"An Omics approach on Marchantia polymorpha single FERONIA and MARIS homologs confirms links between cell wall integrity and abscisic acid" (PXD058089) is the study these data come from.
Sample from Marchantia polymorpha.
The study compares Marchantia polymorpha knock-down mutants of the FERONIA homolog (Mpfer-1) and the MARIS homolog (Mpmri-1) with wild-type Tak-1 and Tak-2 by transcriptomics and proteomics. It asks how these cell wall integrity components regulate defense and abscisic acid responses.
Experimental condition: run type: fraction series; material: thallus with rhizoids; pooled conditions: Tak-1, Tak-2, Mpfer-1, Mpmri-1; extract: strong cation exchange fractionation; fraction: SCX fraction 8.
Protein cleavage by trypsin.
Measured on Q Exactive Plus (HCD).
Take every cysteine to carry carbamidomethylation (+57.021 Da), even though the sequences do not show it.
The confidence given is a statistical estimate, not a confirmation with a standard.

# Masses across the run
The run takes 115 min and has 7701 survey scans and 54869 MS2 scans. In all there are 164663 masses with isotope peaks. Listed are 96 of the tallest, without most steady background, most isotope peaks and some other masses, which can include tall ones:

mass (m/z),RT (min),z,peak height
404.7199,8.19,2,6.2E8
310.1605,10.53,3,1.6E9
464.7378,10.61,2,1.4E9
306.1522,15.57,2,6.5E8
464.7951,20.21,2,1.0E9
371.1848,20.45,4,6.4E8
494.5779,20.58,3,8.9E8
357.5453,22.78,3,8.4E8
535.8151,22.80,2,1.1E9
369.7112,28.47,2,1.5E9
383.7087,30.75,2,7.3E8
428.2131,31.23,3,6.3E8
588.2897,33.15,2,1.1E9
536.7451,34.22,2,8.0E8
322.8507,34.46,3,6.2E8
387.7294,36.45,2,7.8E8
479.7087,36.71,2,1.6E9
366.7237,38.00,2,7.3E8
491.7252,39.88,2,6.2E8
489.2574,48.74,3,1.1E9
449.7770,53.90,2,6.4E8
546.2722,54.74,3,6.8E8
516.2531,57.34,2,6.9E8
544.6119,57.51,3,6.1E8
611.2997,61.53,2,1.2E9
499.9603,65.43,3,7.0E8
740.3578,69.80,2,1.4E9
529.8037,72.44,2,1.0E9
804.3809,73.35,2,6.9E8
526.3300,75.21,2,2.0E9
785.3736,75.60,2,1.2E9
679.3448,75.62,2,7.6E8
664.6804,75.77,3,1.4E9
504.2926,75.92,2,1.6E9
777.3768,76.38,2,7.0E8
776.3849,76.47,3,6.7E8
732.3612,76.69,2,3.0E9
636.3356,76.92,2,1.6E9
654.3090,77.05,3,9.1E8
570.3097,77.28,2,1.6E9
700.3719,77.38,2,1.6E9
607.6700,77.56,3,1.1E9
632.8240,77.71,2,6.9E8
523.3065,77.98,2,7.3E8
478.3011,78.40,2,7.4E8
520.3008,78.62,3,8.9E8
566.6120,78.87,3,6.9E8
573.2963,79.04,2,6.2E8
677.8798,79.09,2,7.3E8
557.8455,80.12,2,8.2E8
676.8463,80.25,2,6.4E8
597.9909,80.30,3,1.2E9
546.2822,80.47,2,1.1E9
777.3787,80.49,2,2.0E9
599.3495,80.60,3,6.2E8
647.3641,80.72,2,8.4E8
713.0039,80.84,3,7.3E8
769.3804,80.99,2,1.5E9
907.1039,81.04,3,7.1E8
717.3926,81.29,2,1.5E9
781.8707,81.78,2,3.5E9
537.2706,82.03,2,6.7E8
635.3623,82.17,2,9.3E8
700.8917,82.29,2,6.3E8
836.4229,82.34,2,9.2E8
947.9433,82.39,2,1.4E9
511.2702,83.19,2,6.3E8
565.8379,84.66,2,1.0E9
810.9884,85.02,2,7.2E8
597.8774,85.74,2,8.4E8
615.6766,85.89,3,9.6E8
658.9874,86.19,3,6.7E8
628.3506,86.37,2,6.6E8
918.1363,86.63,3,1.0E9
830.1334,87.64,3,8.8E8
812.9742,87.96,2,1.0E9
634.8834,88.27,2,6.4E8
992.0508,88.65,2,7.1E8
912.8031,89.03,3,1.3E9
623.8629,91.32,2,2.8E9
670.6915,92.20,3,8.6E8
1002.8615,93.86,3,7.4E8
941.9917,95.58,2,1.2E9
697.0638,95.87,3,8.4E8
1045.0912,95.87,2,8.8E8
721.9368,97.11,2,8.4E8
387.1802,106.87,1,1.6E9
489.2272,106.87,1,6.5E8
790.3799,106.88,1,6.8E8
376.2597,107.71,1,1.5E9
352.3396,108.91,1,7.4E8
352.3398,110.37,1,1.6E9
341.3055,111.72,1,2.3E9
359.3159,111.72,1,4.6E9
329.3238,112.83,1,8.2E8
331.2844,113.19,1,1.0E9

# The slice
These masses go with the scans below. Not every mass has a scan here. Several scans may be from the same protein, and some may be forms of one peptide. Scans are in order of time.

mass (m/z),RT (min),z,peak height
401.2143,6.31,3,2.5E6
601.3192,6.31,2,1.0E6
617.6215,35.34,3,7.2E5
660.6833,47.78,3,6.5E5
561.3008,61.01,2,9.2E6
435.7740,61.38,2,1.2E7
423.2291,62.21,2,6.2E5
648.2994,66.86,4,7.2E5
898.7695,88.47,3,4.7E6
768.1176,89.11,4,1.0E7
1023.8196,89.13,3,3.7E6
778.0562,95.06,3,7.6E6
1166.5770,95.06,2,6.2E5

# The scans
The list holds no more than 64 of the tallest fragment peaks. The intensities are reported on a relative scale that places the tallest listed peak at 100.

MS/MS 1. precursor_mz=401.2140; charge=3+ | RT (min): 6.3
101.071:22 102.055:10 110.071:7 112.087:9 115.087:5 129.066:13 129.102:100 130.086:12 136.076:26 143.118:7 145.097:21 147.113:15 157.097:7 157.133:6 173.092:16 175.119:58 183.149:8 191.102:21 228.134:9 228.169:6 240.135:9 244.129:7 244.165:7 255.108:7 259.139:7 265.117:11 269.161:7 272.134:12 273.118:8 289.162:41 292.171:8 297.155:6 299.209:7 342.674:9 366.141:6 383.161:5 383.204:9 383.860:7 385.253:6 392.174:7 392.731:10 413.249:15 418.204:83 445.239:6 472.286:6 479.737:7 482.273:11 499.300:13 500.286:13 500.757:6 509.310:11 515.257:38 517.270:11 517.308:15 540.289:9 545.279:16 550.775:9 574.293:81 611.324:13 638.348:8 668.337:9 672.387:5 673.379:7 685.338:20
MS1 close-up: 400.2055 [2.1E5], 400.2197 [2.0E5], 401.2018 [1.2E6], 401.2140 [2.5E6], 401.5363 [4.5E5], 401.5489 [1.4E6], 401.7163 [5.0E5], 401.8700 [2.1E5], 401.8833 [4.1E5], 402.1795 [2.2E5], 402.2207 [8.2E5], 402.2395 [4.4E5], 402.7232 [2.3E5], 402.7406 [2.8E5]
Explained peaks: 175.119 -> y1, 289.162 -> y2, 418.204 -> y3, 517.270 -> y4, 259.139 -> y4^2, 574.293 -> y5, 228.169 -> b2, 299.209 -> b3, 413.249 -> b5, 500.286 -> b6, 272.134 -> y2-NH3, 342.674 -> y6-H2O^2, 482.273 -> b6-H2O, 668.337 -> b8-NH3, 385.253 -> a5, 472.286 -> a6, 129.066 -> internal-AG, 129.102 -> internal-GV-CO, 157.097 -> internal-GV, 228.134 -> internal-VAG, 255.108 -> internal-GSQ-H2O, 273.118 -> internal-GSQ, 101.071 -> Imm-Q, 102.055 -> Imm-E, 112.087 -> Imm-R-NH3
Peptide call: KVAGGSQGVENR 99%
Source protein: MBD domain-containing protein (AXG93_2253s1100, A0A176VS78)

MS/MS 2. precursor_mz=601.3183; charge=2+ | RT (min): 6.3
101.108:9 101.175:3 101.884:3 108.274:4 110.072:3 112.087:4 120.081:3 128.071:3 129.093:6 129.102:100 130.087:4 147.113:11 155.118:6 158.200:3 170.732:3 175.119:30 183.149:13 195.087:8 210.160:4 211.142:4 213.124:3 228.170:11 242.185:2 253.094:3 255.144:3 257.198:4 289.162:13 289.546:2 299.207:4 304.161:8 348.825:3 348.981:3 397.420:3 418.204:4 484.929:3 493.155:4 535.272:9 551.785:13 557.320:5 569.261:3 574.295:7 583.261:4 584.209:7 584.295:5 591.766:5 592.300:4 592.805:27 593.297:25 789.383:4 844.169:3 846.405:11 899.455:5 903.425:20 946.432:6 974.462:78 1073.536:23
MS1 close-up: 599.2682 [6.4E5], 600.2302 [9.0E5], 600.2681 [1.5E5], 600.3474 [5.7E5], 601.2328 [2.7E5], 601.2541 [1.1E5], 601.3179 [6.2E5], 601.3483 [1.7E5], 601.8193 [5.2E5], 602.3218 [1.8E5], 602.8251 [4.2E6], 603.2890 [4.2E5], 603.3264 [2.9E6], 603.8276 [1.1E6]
The same neutral mass as scan 1, in a different charge state and at about the same time. Shared peaks include that scan's b2, b3, y1, y2, y3 and y5.
Explained peaks: 175.119 -> y1, 289.162 -> y2, 418.204 -> y3, 574.295 -> y5, 789.383 -> y7, 846.405 -> y8, 903.425 -> y9, 974.462 -> y10, 1073.536 -> y11, 228.170 -> b2, 299.207 -> b3, 210.160 -> b2-H2O, 211.142 -> b2-NH3, 101.108 -> a1, 592.805 -> p-NH3^2, 112.087 -> Imm-R-NH3
Peptide call: KVAGGSQGVENR 99%
Source protein: MBD domain-containing protein (AXG93_2253s1100, A0A176VS78)

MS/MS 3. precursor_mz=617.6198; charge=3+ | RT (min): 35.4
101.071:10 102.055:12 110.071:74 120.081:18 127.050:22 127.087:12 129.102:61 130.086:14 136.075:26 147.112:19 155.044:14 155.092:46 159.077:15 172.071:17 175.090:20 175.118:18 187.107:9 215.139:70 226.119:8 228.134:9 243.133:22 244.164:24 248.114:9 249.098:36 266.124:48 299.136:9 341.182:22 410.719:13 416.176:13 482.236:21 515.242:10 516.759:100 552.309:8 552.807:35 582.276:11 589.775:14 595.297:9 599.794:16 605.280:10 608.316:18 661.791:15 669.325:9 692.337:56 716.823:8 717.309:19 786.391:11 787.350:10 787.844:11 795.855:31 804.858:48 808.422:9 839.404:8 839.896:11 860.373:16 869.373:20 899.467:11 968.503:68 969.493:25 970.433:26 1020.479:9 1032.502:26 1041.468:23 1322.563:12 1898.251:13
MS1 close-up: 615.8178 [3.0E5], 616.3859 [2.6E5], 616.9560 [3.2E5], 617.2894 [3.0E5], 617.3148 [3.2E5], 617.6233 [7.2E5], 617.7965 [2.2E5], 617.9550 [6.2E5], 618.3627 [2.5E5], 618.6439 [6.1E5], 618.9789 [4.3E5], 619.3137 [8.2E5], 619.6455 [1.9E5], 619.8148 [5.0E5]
Explained peaks: 175.118 -> y1, 482.236 -> y4, 970.433 -> y8, 1041.468 -> y9, 589.775 -> y10^2, 1322.563 -> y12, 661.791 -> y12^2, 804.858 -> y15^2, 869.373 -> y16^2, 243.133 -> b2, 716.823 -> y13-H2O^2, 717.309 -> y13-NH3^2, 795.855 -> y15-H2O^2, 860.373 -> y16-H2O^2, 215.139 -> a2, 416.176 -> internal-EGTQ, 101.071 -> Imm-Q, 102.055 -> Imm-E, 110.071 -> Imm-H, 136.075 -> Imm-Y
Peptide call: LEGTQGSHASCQISYGR 99%
Source protein: OBERON-like protein (AXG93_4368s1250, A0A176VZN7)

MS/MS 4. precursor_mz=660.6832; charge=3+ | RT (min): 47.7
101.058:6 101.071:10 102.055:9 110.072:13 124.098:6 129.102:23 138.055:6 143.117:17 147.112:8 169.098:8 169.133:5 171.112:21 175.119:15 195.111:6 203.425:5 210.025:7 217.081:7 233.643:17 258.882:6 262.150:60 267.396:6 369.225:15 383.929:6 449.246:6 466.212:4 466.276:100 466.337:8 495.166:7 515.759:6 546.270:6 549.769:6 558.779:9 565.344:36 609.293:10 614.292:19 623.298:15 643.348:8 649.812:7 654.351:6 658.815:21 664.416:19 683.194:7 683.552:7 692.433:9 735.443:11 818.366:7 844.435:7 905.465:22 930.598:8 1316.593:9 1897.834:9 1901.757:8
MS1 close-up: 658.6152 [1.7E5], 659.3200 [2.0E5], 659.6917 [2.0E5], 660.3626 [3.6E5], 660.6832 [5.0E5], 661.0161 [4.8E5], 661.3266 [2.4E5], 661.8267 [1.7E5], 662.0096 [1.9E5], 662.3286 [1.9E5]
Explained peaks: 175.119 -> y1, 369.225 -> y3, 466.276 -> y4, 233.643 -> y4^2, 565.344 -> y5, 664.416 -> y6, 735.443 -> y7, 905.465 -> y17^2, 171.112 -> b2, 844.435 -> b8, 558.779 -> b11^2, 623.298 -> b12^2, 658.815 -> b13^2, 449.246 -> y4-NH3, 549.769 -> b11-H2O^2, 614.292 -> b12-H2O^2, 649.812 -> b13-H2O^2, 143.117 -> a2, 195.111 -> internal-PP, 217.081 -> internal-SE, 101.071 -> Imm-Q, 102.055 -> Imm-E
Peptide call: VASTRPTMQGSEAVVPPPR 99%
Source protein: OBERON-like protein (AXG93_4368s1250, A0A176VZN7)

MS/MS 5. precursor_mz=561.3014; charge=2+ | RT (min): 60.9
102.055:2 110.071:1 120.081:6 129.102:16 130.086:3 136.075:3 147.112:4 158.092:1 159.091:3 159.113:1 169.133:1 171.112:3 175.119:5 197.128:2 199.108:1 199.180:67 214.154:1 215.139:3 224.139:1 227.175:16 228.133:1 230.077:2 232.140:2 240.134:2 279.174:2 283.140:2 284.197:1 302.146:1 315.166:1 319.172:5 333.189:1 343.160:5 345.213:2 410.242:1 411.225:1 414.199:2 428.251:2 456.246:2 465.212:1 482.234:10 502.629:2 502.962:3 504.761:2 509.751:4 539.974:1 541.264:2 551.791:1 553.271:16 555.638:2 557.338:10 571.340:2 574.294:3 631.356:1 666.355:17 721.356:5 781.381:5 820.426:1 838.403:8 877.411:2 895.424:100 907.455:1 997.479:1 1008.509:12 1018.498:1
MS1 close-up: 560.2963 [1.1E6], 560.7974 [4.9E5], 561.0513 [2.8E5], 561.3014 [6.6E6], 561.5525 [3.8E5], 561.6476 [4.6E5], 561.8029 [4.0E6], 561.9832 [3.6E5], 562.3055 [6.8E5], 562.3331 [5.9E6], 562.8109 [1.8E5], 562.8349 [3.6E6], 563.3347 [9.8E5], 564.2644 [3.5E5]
Explained peaks: 175.119 -> y1, 232.140 -> y2, 319.172 -> y3, 482.234 -> y4, 553.271 -> y5, 666.355 -> y6, 781.381 -> y7, 838.403 -> y8, 895.424 -> y9, 1008.509 -> y10, 504.761 -> y10^2, 227.175 -> b2, 284.197 -> b3, 456.246 -> b5, 158.092 -> y1-NH3, 302.146 -> y3-NH3, 465.212 -> y4-NH3, 877.411 -> y9-H2O, 199.180 -> a2, 428.251 -> a5, 171.112 -> internal-LG, 228.133 -> internal-LGG, 230.077 -> internal-GGD, 343.160 -> internal-LGGD, 136.075 -> Imm-Y
Peptide call: LLGGDLAYSGR 99%
Source protein: Letm1 RBD domain-containing protein (AXG93_1923s1750, A0A176VCH6)

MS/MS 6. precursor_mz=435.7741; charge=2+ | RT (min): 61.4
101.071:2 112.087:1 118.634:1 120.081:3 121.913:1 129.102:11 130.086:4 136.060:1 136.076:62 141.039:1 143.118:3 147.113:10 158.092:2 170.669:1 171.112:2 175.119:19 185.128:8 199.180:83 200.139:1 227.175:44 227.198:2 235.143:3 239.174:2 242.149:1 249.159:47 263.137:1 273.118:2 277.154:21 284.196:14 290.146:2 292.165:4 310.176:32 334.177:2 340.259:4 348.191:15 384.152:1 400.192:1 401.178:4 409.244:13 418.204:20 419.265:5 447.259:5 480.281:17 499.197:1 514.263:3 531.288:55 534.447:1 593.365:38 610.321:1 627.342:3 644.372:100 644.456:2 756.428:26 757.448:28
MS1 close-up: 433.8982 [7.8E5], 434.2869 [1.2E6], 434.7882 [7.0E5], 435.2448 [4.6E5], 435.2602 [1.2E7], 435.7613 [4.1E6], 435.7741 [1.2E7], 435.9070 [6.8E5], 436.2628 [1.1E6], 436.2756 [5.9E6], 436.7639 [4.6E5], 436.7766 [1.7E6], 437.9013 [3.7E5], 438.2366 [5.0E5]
Explained peaks: 175.119 -> y1, 290.146 -> y2, 418.204 -> y3, 531.288 -> y4, 644.372 -> y5, 227.175 -> b2, 340.259 -> b3, 158.092 -> y1-NH3, 273.118 -> y2-NH3, 400.192 -> y3-H2O, 401.178 -> y3-NH3, 514.263 -> y4-NH3, 627.342 -> y5-NH3, 199.180 -> a2, 242.149 -> internal-LQ, 101.071 -> Imm-Q, 112.087 -> Imm-R-NH3
Peptide call: LLILQDR 99%
Source protein: Letm1 RBD domain-containing protein (AXG93_1923s1750, A0A176VCH6)
Probable second peptide in the scan: IYLAVYK/2 at m/z 435.26, with 147.113 -> y1, 277.154 -> b2, 310.176 -> y2, 409.244 -> y3, 480.281 -> y4, 593.365 -> y5, 756.428 -> y6

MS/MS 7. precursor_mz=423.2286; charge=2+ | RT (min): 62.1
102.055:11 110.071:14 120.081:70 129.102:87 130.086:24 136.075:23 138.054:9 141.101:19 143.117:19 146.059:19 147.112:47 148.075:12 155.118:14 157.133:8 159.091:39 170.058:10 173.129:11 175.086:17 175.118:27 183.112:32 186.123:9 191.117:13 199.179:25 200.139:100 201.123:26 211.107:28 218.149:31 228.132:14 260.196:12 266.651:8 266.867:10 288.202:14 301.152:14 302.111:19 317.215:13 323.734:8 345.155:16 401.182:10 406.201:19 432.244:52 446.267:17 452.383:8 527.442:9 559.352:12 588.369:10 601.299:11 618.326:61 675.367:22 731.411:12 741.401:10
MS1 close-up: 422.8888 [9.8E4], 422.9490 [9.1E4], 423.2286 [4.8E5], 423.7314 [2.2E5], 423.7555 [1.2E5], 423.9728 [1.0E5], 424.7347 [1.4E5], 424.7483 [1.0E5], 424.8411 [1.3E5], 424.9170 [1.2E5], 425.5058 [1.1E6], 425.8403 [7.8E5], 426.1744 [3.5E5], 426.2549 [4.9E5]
Explained peaks: 147.112 -> y1, 218.149 -> y2, 317.215 -> y3, 432.244 -> y4, 618.326 -> y5, 731.411 -> y6, 228.132 -> b2, 129.102 -> y1-H2O, 130.086 -> y1-NH3, 201.123 -> y2-NH3, 601.299 -> y5-NH3, 301.152 -> y5-NH3^2, 211.107 -> b2-NH3, 200.139 -> a2, 302.111 -> internal-WD, 401.182 -> internal-WDV, 159.091 -> Imm-W
Peptide call: NLWDVAK 99%
Source protein: Uncharacterized protein (AXG93_4876s1000, A0A176WCE6)

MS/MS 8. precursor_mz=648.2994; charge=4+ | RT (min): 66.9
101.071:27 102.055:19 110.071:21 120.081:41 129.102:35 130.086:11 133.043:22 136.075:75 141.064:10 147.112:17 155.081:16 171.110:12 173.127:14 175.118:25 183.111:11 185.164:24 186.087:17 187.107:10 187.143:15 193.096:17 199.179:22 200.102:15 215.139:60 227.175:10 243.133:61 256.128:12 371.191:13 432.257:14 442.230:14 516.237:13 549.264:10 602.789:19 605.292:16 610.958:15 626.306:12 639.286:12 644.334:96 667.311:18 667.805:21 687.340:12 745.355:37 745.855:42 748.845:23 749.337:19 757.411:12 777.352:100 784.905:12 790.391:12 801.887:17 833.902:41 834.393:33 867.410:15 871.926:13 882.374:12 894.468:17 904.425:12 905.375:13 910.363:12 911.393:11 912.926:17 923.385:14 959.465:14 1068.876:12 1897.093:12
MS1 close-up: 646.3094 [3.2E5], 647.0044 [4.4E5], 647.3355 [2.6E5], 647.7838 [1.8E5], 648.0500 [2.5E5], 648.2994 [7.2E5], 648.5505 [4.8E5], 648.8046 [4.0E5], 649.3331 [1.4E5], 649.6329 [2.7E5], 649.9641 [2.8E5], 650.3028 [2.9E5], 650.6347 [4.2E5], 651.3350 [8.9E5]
Explained peaks: nothing assigned
Peptide call: no peptide assigned

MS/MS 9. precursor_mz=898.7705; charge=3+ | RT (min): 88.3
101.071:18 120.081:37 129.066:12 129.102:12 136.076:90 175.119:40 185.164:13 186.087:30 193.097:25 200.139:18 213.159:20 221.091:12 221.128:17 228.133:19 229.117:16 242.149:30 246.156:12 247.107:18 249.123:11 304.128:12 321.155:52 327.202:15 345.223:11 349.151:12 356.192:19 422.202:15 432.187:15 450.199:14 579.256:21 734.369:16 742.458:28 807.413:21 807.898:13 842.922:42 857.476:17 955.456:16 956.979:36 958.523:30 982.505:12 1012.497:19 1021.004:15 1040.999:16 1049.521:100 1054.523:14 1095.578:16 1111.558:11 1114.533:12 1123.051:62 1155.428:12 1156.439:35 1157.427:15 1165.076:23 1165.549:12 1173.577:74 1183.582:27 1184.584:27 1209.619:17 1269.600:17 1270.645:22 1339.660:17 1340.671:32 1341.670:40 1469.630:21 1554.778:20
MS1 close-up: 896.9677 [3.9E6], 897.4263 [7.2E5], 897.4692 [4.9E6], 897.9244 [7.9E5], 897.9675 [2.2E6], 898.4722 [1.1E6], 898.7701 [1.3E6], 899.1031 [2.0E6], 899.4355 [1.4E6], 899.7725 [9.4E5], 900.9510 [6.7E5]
Explained peaks: 175.119 -> y1, 246.156 -> y2, 345.223 -> y3, 742.458 -> y7, 857.476 -> y8, 958.523 -> y9, 1095.578 -> y10, 1209.619 -> y11, 807.413 -> y14^2, 842.922 -> y15^2, 956.979 -> y17^2, 1021.004 -> y18^2, 1049.521 -> y19^2, 1123.051 -> y20^2, 1173.577 -> y21^2, 129.066 -> b2, 186.087 -> b3, 349.151 -> b4, 450.199 -> b5, 1339.660 -> y12-NH3, 734.369 -> y13-NH3^2, 1012.497 -> y18-NH3^2, 1040.999 -> y19-NH3^2, 1114.533 -> y20-NH3^2, 1165.076 -> y21-NH3^2, 432.187 -> b5-H2O, 579.256 -> b6-H2O, 101.071 -> a2, 321.155 -> a4, 422.202 -> a5, 185.164 -> internal-LV-CO, 193.097 -> internal-GY-CO, 200.139 -> internal-LN-CO, 213.159 -> internal-LV, 221.091 -> internal-GY, 221.128 -> internal-TF-CO, 228.133 -> internal-LN, 229.117 -> internal-DI, 249.123 -> internal-TF, 327.202 -> internal-NLV, 120.081 -> Imm-F, 136.076 -> Imm-Y
Peptide call: GAGYTFGQDIAEQFNHTN(+0.98)GLNLVAR 98%
Source protein: Serine/threonine-protein phosphatase (AXG93_4295s1900, A0A176WBC8)

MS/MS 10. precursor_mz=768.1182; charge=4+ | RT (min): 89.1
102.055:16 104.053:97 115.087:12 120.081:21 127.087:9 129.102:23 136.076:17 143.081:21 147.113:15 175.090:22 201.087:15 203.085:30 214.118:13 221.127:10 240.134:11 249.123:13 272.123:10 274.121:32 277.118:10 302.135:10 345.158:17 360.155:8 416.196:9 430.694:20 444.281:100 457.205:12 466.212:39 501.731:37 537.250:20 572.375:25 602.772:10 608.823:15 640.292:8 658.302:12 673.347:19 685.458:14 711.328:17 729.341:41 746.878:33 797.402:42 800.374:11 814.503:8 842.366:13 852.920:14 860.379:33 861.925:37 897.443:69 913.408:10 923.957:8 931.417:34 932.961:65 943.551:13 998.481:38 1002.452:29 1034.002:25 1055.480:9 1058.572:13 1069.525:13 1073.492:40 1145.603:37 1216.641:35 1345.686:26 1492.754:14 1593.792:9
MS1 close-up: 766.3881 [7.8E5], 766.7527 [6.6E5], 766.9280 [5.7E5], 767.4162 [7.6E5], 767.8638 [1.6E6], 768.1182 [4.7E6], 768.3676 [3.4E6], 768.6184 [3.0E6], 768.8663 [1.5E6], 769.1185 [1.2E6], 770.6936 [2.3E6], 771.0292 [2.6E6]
Explained peaks: 147.113 -> y1, 444.281 -> y4, 572.375 -> y5, 685.458 -> y6, 814.503 -> y7, 943.551 -> y8, 1058.572 -> y9, 1145.603 -> y10, 1216.641 -> y11, 608.823 -> y11^2, 1345.686 -> y12, 673.347 -> y12^2, 1492.754 -> y13, 746.878 -> y13^2, 1593.792 -> y14, 797.402 -> y14^2, 861.925 -> y15^2, 897.443 -> y16^2, 932.961 -> y17^2, 998.481 -> y18^2, 1034.002 -> y19^2, 1069.525 -> y20^2, 658.302 -> b6, 729.341 -> b7, 860.379 -> b8, 430.694 -> b8^2, 931.417 -> b9, 466.212 -> b9^2, 1002.452 -> b10, 501.731 -> b10^2, 1073.492 -> b11, 537.250 -> b11^2, 602.772 -> b12^2, 129.102 -> y1-H2O, 852.920 -> y15-H2O^2, 923.957 -> y17-H2O^2, 240.134 -> b2-H2O, 640.292 -> b6-H2O, 711.328 -> b7-H2O, 842.366 -> b8-H2O, 913.408 -> b9-H2O, 457.205 -> b9-H2O^2, 1055.480 -> b11-H2O, 102.055 -> a1, 115.087 -> internal-AA-CO, 143.081 -> internal-AA, 175.090 -> internal-AM-CO, 201.087 -> internal-EA, 203.085 -> internal-AM, 214.118 -> internal-AAA, 221.127 -> internal-TF-CO, 249.123 -> internal-TF, 272.123 -> internal-EAA, 274.121 -> internal-AAM, 277.118 -> internal-FE, 302.135 -> internal-AET, 345.158 -> internal-AAAM, 104.053 -> Imm-M, 120.081 -> Imm-F
Peptide call: EKEEAAAMAAAMAAETFEASDEELKPSIK via the M+1 peak 99%
Source protein: Letm1 RBD domain-containing protein (AXG93_1923s1750, A0A176VCH6)

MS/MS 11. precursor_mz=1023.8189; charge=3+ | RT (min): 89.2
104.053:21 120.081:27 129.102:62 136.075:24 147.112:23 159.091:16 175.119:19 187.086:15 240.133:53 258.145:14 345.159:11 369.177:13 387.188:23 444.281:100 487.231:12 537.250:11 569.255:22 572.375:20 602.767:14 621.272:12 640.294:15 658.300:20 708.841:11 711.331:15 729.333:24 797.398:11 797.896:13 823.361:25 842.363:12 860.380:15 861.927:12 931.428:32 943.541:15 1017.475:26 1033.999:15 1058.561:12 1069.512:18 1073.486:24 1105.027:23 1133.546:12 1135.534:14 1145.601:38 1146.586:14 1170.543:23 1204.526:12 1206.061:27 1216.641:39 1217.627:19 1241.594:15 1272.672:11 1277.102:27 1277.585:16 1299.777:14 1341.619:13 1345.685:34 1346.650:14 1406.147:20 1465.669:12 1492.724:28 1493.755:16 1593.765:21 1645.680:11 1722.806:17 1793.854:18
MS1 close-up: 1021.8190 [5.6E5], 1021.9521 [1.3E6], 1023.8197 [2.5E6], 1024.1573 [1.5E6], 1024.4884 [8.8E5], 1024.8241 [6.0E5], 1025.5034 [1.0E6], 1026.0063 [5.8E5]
Explained peaks: 147.112 -> y1, 444.281 -> y4, 572.375 -> y5, 943.541 -> y8, 1058.561 -> y9, 1145.601 -> y10, 1216.641 -> y11, 1345.685 -> y12, 1492.724 -> y13, 1593.765 -> y14, 797.398 -> y14^2, 1722.806 -> y15, 861.927 -> y15^2, 1793.854 -> y16, 1033.999 -> y19^2, 1069.512 -> y20^2, 1105.027 -> y21^2, 1170.543 -> y22^2, 1206.061 -> y23^2, 1241.594 -> y24^2, 1277.102 -> y25^2, 1341.619 -> y26^2, 1406.147 -> y27^2, 258.145 -> b2, 387.188 -> b3, 658.300 -> b6, 729.333 -> b7, 860.380 -> b8, 931.428 -> b9, 1073.486 -> b11, 537.250 -> b11^2, 1204.526 -> b12, 602.767 -> b12^2, 129.102 -> y1-H2O, 240.133 -> b2-H2O, 369.177 -> b3-H2O, 569.255 -> b5-H2O, 640.294 -> b6-H2O, 711.331 -> b7-H2O, 842.363 -> b8-H2O, 1017.475 -> p-H2O^3, 345.159 -> internal-AAAM, 104.053 -> Imm-M, 120.081 -> Imm-F, 797.896 -> y14^2 isotope
Peptide call: EKEEAAAMAAAMAAETFEASDEELKPSIK via the M+1 peak 99%
Source protein: Letm1 RBD domain-containing protein (AXG93_1923s1750, A0A176VCH6)

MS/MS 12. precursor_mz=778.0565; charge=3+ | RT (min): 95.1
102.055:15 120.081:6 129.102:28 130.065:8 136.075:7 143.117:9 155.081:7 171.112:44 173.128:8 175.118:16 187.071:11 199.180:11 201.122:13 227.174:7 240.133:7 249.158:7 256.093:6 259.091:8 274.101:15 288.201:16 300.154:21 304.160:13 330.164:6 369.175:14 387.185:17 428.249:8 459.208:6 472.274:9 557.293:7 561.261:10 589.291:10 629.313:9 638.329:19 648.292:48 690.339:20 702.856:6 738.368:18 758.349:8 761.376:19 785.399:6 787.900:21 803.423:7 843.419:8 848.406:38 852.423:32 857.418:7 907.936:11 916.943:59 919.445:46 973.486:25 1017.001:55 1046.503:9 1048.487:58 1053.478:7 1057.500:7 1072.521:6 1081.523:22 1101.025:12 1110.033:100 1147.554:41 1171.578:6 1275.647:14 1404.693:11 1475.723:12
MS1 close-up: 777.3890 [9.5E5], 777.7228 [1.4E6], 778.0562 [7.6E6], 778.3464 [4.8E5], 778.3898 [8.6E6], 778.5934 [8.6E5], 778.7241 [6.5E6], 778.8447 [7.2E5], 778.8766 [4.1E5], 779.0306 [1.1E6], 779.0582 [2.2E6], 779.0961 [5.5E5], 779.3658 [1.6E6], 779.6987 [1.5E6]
Explained peaks: 175.118 -> y1, 304.160 -> y2, 561.261 -> y4, 648.292 -> y5, 761.376 -> y6, 848.406 -> y7, 919.445 -> y8, 1048.487 -> y9, 1147.554 -> y10, 1275.647 -> y11, 638.329 -> y11^2, 1404.693 -> y12, 702.856 -> y12^2, 1475.723 -> y13, 738.368 -> y13^2, 787.900 -> y14^2, 852.423 -> y15^2, 916.943 -> y16^2, 973.486 -> y17^2, 1017.001 -> y18^2, 1081.523 -> y19^2, 1110.033 -> y20^2, 171.112 -> b2, 300.154 -> b3, 387.185 -> b4, 629.313 -> b6, 758.349 -> b7, 857.418 -> b8, 1057.500 -> b10, 843.419 -> y15-H2O^2, 907.936 -> y16-H2O^2, 1072.521 -> y19-H2O^2, 1101.025 -> y20-H2O^2, 369.175 -> b4-H2O, 143.117 -> a2, 173.128 -> internal-SL-CO, 187.071 -> internal-GE, 201.122 -> internal-SL, 256.093 -> internal-GES-H2O, 259.091 -> internal-EE, 274.101 -> internal-GES, 330.164 -> internal-ESL, 428.249 -> internal-VAEK, 459.208 -> internal-ESLE, 102.055 -> Imm-E
Peptide call: IGESLEEVAEKVEASLSQEER 99%
Source protein: Letm1 RBD domain-containing protein (AXG93_1923s1750, A0A176VCH6)

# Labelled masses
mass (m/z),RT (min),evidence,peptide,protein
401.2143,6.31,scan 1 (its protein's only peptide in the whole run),KVAGGSQGVENR,MBD domain-containing protein (A0A176VS78) (rests on one peptide)
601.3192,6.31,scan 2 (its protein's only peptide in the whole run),KVAGGSQGVENR,MBD domain-containing protein (A0A176VS78) (rests on one peptide)
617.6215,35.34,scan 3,LEGTQGSHASCQISYGR,OBERON-like protein (A0A176VZN7)
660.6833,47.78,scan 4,VASTRPTMQGSEAVVPPPR,OBERON-like protein (A0A176VZN7)
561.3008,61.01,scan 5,LLGGDLAYSGR,Letm1 RBD domain-containing protein (A0A176VCH6)
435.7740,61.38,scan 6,LLILQDR,Letm1 RBD domain-containing protein (A0A176VCH6)
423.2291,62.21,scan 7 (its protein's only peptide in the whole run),NLWDVAK,Uncharacterized protein (A0A176WCE6) (rests on one peptide)
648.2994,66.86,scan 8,no label,-
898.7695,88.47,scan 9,GAGYTFGQDIAEQFNHTN(+0.98)GLNLVAR,Serine/threonine-protein phosphatase (A0A176WBC8)
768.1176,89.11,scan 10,EKEEAAAMAAAMAAETFEASDEELKPSIK via the M+1 peak,Letm1 RBD domain-containing protein (A0A176VCH6)
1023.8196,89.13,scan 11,EKEEAAAMAAAMAAETFEASDEELKPSIK via the M+1 peak,Letm1 RBD domain-containing protein (A0A176VCH6)
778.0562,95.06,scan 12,IGESLEEVAEKVEASLSQEER,Letm1 RBD domain-containing protein (A0A176VCH6)
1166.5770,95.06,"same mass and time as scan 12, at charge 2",IGESLEEVAEKVEASLSQEER,Letm1 RBD domain-containing protein (A0A176VCH6)

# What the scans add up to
- Scans 3 and 4: 2 peptides of OBERON-like protein (AXG93_4368s1250, A0A176VZN7). These scans cover residues 370-386 and 844-862 of its 1029 residues.
- Scans 5, 6, 10, 11 and 12: 4 peptides of Letm1 RBD domain-containing protein (AXG93_1923s1750, A0A176VCH6). These scans cover residues 325-345, 631-641, 731-759 and 779-785 of its 877 residues.